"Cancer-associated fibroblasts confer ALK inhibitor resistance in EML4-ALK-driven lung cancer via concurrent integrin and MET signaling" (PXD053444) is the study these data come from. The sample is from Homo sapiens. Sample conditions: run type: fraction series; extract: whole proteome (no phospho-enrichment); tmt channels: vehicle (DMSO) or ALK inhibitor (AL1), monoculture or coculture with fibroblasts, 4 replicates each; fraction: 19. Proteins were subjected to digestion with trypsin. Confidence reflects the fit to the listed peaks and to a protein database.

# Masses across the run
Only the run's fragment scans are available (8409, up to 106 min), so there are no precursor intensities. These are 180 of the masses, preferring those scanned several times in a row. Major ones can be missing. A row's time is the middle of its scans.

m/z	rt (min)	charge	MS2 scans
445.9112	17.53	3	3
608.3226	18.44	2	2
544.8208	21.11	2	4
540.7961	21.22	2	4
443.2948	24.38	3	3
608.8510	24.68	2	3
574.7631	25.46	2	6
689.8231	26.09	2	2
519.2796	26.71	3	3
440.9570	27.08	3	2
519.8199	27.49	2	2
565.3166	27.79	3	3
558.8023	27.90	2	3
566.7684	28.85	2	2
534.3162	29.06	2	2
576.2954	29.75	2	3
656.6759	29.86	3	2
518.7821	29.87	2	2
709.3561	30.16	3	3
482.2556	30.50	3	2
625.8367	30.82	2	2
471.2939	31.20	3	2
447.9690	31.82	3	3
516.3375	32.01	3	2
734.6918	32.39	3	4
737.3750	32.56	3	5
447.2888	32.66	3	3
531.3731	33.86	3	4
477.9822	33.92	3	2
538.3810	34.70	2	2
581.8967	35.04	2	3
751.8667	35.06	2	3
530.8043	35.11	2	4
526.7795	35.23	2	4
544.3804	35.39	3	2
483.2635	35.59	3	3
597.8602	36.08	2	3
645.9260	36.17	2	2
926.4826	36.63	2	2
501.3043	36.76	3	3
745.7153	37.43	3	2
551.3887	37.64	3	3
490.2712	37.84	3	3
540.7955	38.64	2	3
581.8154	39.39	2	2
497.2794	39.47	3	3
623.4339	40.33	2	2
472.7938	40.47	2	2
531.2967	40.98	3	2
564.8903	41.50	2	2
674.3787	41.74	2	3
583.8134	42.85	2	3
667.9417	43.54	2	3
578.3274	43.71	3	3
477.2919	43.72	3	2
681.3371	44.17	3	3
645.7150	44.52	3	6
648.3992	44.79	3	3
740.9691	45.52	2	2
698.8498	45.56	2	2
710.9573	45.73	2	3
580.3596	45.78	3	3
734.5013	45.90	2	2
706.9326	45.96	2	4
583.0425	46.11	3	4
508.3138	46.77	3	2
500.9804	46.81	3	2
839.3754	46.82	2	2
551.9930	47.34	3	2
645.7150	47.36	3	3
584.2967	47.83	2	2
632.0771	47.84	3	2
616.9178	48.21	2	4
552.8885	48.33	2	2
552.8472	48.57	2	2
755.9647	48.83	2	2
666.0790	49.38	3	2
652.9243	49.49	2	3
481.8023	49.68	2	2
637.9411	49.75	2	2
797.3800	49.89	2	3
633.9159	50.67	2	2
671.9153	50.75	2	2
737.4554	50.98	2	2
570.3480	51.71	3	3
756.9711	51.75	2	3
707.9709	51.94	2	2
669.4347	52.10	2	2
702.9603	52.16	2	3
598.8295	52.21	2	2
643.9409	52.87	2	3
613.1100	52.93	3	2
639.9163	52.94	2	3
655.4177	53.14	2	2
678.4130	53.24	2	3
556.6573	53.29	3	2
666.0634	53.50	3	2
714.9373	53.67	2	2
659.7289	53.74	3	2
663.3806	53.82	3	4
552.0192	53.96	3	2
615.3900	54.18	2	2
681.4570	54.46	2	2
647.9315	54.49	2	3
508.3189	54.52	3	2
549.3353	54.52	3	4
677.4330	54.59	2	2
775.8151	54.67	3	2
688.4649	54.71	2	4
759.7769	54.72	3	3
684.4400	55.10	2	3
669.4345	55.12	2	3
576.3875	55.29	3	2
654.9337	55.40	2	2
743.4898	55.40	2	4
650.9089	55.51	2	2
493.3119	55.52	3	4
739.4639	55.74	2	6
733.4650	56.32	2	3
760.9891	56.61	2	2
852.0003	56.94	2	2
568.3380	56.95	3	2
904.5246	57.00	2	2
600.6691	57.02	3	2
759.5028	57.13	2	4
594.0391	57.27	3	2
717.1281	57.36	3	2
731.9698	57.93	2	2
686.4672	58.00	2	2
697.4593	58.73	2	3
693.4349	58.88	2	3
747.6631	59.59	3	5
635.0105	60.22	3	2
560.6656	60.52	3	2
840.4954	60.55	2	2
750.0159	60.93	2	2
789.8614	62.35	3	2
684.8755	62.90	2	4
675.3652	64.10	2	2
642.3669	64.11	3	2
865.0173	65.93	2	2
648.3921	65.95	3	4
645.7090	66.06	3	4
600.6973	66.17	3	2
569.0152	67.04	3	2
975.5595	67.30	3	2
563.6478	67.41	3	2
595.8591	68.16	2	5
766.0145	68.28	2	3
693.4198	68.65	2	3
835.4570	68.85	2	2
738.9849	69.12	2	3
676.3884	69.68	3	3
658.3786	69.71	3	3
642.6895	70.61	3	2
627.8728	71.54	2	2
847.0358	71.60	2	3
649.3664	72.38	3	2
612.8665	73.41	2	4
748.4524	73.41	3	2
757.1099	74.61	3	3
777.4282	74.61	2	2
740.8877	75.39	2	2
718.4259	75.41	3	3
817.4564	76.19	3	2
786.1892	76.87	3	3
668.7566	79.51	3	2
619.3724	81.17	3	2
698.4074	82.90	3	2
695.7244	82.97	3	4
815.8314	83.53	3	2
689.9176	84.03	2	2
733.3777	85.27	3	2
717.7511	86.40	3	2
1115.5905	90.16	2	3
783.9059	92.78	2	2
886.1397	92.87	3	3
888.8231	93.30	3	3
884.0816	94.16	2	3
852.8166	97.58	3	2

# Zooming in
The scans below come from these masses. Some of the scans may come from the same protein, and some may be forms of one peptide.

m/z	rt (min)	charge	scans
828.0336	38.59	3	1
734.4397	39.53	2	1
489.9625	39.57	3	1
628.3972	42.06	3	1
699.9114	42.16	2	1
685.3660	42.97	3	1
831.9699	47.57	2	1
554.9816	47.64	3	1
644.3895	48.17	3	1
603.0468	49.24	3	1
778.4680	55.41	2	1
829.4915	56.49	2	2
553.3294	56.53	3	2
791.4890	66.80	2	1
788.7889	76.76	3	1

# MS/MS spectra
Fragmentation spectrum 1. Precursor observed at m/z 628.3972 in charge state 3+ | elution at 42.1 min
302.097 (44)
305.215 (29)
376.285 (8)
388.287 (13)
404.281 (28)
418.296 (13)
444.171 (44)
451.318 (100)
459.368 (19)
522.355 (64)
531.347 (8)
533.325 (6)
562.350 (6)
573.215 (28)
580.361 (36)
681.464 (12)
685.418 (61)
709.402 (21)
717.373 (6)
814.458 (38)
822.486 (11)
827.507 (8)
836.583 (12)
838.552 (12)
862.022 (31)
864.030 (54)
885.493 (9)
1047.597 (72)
Leading candidate: [+304.2071]-VK[+304.2071]PQLEEK[+304.2071] - 99%
Protein: Cystatin-A (CSTA, P01040)
Labelled peaks: 451.32 = y1; 1047.60 = y6; 580.36 = y2; 305.22 = intact tag; 404.28 = b1; 709.40 = y3; 836.58 = b2; 822.49 = y4; 531.35 = b4^2; 376.29 = a1; 562.35 = y2-H2O

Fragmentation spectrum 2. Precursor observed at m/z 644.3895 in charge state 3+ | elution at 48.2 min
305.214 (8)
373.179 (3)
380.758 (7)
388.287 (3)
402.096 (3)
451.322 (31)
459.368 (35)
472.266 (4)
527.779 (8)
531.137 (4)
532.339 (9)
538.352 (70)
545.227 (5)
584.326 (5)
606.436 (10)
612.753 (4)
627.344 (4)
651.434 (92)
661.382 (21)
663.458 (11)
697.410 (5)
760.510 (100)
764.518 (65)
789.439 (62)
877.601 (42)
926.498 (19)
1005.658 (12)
Leading candidate: [+304.2071]-LNEQHQLILSK[+304.2071] - 99%
Protein: Stromal membrane-associated protein 1 (SMAP1, Q8IYB5)
Labelled peaks: 651.43 = y3; 538.35 = y2; 764.52 = y4; 789.44 = b4; 877.60 = y5; 451.32 = y1; 661.38 = b3; 926.50 = b5; 1005.66 = y6; 532.34 = b2; 527.78 = b6^2; 305.21 = intact tag; 697.41 = b9^2; 584.33 = b7^2

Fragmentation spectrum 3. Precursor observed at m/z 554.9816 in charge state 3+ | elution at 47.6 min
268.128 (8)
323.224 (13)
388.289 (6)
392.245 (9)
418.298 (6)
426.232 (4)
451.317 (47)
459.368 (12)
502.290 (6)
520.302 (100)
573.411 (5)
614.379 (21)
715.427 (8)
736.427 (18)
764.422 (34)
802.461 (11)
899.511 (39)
Leading candidate: [+304.2071]-SQPFPSTYK[+304.2071] - 99%
Protein: Galactocerebrosidase (GALC, P54803)
Labelled peaks: 520.30 = b2; 451.32 = y1; 899.51 = y5; 764.42 = b4; 614.38 = y2; 736.43 = a4; 802.46 = y4; 392.25 = b1; 715.43 = y3; 502.29 = b2-H2O

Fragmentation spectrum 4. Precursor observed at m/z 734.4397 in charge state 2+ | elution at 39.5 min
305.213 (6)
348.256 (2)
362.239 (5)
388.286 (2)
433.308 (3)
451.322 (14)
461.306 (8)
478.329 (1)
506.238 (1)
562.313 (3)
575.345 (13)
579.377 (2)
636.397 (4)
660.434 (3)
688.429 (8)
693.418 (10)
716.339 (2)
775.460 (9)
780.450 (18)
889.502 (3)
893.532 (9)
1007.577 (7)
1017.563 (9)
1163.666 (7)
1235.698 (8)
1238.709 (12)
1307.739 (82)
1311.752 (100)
Leading candidate: [+304.2071]-GVNLSGGQK[+304.2071] - 99%
Protein: Multidrug resistance-associated protein 1 (ABCC1, P33527)
Labelled peaks: 780.45 = y5; 451.32 = y1; 575.35 = b3; 693.42 = y4; 775.46 = b5; 1017.56 = b8; 893.53 = y6; 461.31 = b2; 688.43 = b4; 1007.58 = y7; 305.21 = intact tag; 362.24 = b1; 636.40 = y3; 433.31 = a2; 889.50 = b7; 660.43 = a4; 579.38 = y2

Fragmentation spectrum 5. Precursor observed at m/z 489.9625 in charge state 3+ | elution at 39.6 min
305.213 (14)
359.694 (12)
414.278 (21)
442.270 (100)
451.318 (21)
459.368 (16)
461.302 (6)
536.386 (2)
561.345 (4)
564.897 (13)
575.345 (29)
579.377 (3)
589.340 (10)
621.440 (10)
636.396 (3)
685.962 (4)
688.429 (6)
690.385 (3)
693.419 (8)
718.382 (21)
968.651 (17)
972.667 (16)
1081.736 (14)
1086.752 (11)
The same neutral mass as scan 4, at another charge and at about the same time. Shared peaks include scan 4's b2, b3, b4, y1, y2, y3 and y4.
Leading candidate: [+304.2071]-GVNLSGGQK[+304.2071] - 99%
Protein: Multidrug resistance-associated protein 1 (ABCC1, P33527)
Labelled peaks: 575.35 = b3; 451.32 = y1; 305.21 = intact tag; 693.42 = y4; 688.43 = b4; 461.30 = b2; 636.40 = y3; 579.38 = y2

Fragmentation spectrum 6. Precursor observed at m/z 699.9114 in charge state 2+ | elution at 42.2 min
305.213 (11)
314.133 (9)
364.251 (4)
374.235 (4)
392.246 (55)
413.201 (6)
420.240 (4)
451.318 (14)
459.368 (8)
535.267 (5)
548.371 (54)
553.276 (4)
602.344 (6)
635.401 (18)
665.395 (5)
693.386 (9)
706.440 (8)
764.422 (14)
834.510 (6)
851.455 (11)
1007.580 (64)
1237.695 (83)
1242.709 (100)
Leading candidate: [+304.2071]-SPGFASPK[+304.2071] - 99%
Protein: Nuclear pore complex protein Nup153 (NUP153, P49790)
Labelled peaks: 1007.58 = y7; 392.25 = b1; 548.37 = y2; 635.40 = y3; 451.32 = y1; 764.42 = b5; 851.46 = b6; 305.21 = intact tag; 693.39 = b4; 706.44 = y4; 665.40 = a4; 364.25 = a1

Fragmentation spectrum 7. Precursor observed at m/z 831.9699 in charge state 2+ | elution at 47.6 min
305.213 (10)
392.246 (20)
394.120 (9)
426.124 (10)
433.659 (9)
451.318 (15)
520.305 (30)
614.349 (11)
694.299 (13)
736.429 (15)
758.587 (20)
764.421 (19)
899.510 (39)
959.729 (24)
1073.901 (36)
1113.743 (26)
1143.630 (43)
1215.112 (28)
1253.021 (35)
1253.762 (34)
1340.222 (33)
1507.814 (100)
The same neutral mass as scan 3, at another charge and at about the same time. Recurring here: that scan's b1, b2, b4, y1 and y5.
Leading candidate: [+304.2071]-SQPFPSTYK[+304.2071] - 95%
Protein: Galactocerebrosidase (GALC, P54803)
Labelled peaks: 1143.63 = y7; 899.51 = y5; 520.31 = b2; 392.25 = b1; 764.42 = b4; 451.32 = y1; 736.43 = a4; 305.21 = intact tag

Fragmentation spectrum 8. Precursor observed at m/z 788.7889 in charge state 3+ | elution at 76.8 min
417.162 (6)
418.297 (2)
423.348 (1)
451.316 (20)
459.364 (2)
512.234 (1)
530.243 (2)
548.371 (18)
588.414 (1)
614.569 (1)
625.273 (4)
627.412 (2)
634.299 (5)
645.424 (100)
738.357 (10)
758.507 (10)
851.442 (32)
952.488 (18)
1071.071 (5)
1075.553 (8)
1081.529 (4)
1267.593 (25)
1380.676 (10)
Leading candidate: [+304.2071]-C[+57.0215]C[+57.0215]ILTEEGLLLIPPK[+304.2071] - 99%
Protein: Pleckstrin homology-like domain family A member 1 (PHLDA1, Q8WV24)
Labelled peaks: 645.42 = y3; 851.44 = b4; 1267.59 = b8; 451.32 = y1; 548.37 = y2; 952.49 = b5; 1380.68 = b9; 758.51 = y4; 738.36 = b3; 417.16 = internal TEEG; 1081.53 = b6; 625.27 = b2; 627.41 = y3-H2O

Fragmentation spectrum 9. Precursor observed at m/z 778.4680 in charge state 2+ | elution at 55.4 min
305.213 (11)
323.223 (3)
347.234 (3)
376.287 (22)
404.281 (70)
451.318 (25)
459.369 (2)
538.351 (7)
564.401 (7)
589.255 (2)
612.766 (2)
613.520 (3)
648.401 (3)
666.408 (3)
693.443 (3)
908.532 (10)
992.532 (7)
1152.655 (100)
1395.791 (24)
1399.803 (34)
Leading candidate: [+304.2071]-VPFSQEIK[+304.2071] - 99%
Protein: Phosphatidylinositol 4-kinase type 2-alpha (PI4K2A, Q9BTU6)
Labelled peaks: 1152.66 = y7; 404.28 = b1; 451.32 = y1; 376.29 = a1; 305.21 = intact tag; 908.53 = y5; 992.53 = b6; 564.40 = y2; 693.44 = y3; 648.40 = b3; 589.26 = internal PFSQE

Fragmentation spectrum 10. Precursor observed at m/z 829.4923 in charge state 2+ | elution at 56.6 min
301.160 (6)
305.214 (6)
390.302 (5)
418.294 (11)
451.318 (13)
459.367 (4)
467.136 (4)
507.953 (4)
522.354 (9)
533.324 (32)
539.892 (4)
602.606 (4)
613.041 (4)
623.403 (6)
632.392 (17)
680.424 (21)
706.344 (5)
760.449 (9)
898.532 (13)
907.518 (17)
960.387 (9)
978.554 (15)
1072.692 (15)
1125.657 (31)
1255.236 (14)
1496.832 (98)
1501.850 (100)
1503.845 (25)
Leading candidate: [+304.2071]-LDVQFAGTAK[+304.2071] - 99%
Protein: Filamin-C (FLNC, Q14315)
Labelled peaks: 533.32 = b2; 1125.66 = y8; 680.42 = y4; 907.52 = b5; 632.39 = b3; 978.55 = b6; 898.53 = y6; 451.32 = y1; 418.29 = b1; 760.45 = b4; 522.35 = y2; 623.40 = y3; 305.21 = intact tag; 390.30 = a1

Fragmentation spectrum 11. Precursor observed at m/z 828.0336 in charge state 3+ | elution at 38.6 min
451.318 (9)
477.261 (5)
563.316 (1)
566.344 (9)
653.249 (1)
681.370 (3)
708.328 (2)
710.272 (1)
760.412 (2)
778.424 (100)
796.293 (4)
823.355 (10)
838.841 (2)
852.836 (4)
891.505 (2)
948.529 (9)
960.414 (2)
Leading candidate: [+304.2071]-GDAC[+57.0215]DHDDDNDGIPDDK[+304.2071] - 99%
Protein: Thrombospondin-1 (THBS1, P07996)
Labelled peaks: 778.42 = y4; 823.36 = b5; 948.53 = y6; 566.34 = y2; 451.32 = y1; 477.26 = b2; 796.29 = b12^2; 852.84 = b13^2; 681.37 = y3; 760.41 = y4-H2O; 708.33 = b4; 960.41 = b6; 891.51 = y5; 653.25 = b9^2; 710.27 = b10^2

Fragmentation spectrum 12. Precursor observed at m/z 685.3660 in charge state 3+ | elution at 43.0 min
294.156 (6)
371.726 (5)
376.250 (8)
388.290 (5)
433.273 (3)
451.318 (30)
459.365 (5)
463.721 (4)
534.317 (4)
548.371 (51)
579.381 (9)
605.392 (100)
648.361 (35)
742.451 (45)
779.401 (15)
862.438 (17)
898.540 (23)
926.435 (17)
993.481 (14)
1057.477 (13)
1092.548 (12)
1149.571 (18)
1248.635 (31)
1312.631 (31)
Leading candidate: [+304.2071]-AGTNMM[+15.9949]MVGVHGPK[+304.2071] - 95%
Protein: Filamin-C (FLNC, Q14315)
Labelled peaks: 605.39 = y3; 548.37 = y2; 742.45 = y4; 648.36 = b4; 1312.63 = b10; 1248.64 = b10-CH4SO; 451.32 = y1; 898.54 = y6; 1149.57 = b9-CH4SO; 862.44 = b6-CH4SO; 926.44 = b6; 779.40 = b5; 993.48 = b7-CH4SO; 1057.48 = b7; 1092.55 = b8-CH4SO; 376.25 = b1; 294.16 = internal GVH; 371.73 = y4^2; 534.32 = b3; 433.27 = b2

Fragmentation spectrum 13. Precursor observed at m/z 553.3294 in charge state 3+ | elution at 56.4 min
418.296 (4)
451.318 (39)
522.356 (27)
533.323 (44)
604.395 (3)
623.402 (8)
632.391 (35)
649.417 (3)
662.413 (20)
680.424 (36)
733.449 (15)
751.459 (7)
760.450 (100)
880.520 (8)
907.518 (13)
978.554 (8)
Same neutral mass as scan 10, in a different charge state and at about the same time. The peaks in common include that scan's b3, b4, b5, b6, y1, y2, y3 and y4.
Leading candidate: [+304.2071]-LDVQFAGTAK[+304.2071] - 99%
Protein: Filamin-C (FLNC, Q14315)
Labelled peaks: 760.45 = b4; 533.32 = b2; 451.32 = y1; 680.42 = y4; 632.39 = b3; 522.36 = y2; 662.41 = y4-H2O; 733.45 = y5-H2O; 907.52 = b5; 623.40 = y3; 880.52 = y6-H2O; 978.55 = b6; 751.46 = y5; 418.30 = b1; 604.40 = a3

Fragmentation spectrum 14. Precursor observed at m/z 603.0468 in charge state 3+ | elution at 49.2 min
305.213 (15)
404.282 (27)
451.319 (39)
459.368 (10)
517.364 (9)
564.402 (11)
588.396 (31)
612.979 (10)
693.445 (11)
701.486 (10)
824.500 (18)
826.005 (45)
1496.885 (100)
Leading candidate: [+304.2071]-VLAIRQEELK[+304.2071] - 99%
Protein: Multidrug resistance-associated protein 1 (ABCC1, P33527)
Labelled peaks: 451.32 = y1; 404.28 = b1; 305.21 = intact tag; 564.40 = y2; 693.45 = y3; 701.49 = b4; 517.36 = b2

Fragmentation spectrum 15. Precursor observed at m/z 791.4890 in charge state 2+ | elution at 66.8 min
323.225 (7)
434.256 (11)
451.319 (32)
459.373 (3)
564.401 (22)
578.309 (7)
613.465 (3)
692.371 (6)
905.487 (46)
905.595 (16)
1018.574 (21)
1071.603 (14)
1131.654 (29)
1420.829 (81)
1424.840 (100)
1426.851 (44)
Leading candidate: [+304.2071]-EGSVLDILK[+304.2071] - 95%
Protein: Nuclear pore complex protein Nup153 (NUP153, P49790)
Labelled peaks: 905.49 = b6; 451.32 = y1; 1131.65 = b8; 564.40 = y2; 1018.57 = b7; 905.60 = y5; 434.26 = b1; 578.31 = b3

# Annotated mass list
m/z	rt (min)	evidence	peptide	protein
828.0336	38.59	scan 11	[+304.2071]-GDAC[+57.0215]DHDDDNDGIPDDK[+304.2071]	THBS1
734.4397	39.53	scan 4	[+304.2071]-GVNLSGGQK[+304.2071]	ABCC1
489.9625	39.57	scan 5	[+304.2071]-GVNLSGGQK[+304.2071]	ABCC1
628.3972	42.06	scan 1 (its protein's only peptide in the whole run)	[+304.2071]-VK[+304.2071]PQLEEK[+304.2071]	CSTA (rests on one peptide)
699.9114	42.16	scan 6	[+304.2071]-SPGFASPK[+304.2071]	NUP153
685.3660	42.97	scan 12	[+304.2071]-AGTNMM[+15.9949]MVGVHGPK[+304.2071]	FLNC
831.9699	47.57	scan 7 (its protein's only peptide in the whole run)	[+304.2071]-SQPFPSTYK[+304.2071]	GALC (rests on one peptide)
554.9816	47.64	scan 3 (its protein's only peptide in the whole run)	[+304.2071]-SQPFPSTYK[+304.2071]	GALC (rests on one peptide)
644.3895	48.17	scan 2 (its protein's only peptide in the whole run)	[+304.2071]-LNEQHQLILSK[+304.2071]	SMAP1 (rests on one peptide)
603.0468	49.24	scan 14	[+304.2071]-VLAIRQEELK[+304.2071]	ABCC1
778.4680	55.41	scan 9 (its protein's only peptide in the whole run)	[+304.2071]-VPFSQEIK[+304.2071]	PI4K2A (rests on one peptide)
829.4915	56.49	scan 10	[+304.2071]-LDVQFAGTAK[+304.2071]	FLNC
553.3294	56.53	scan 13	[+304.2071]-LDVQFAGTAK[+304.2071]	FLNC
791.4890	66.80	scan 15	[+304.2071]-EGSVLDILK[+304.2071]	NUP153
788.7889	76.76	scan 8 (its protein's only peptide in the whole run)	[+304.2071]-C[+57.0215]C[+57.0215]ILTEEGLLLIPPK[+304.2071]	PHLDA1 (rests on one peptide)

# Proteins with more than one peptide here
- Scans 4, 5 and 14: 2 peptides of Multidrug resistance-associated protein 1 (ABCC1, P33527). These scans cover residues 528-537 and 765-773 of its 1531 residues.
- Scans 6 and 15: 2 peptides of Nuclear pore complex protein Nup153 (NUP153, P49790). These scans cover residues 605-621 of its 1475 residues.
- Scans 10, 12 and 13: 2 peptides of Filamin-C (FLNC, Q14315). These scans cover residues 902-911 and 2663-2676 of its 2725 residues.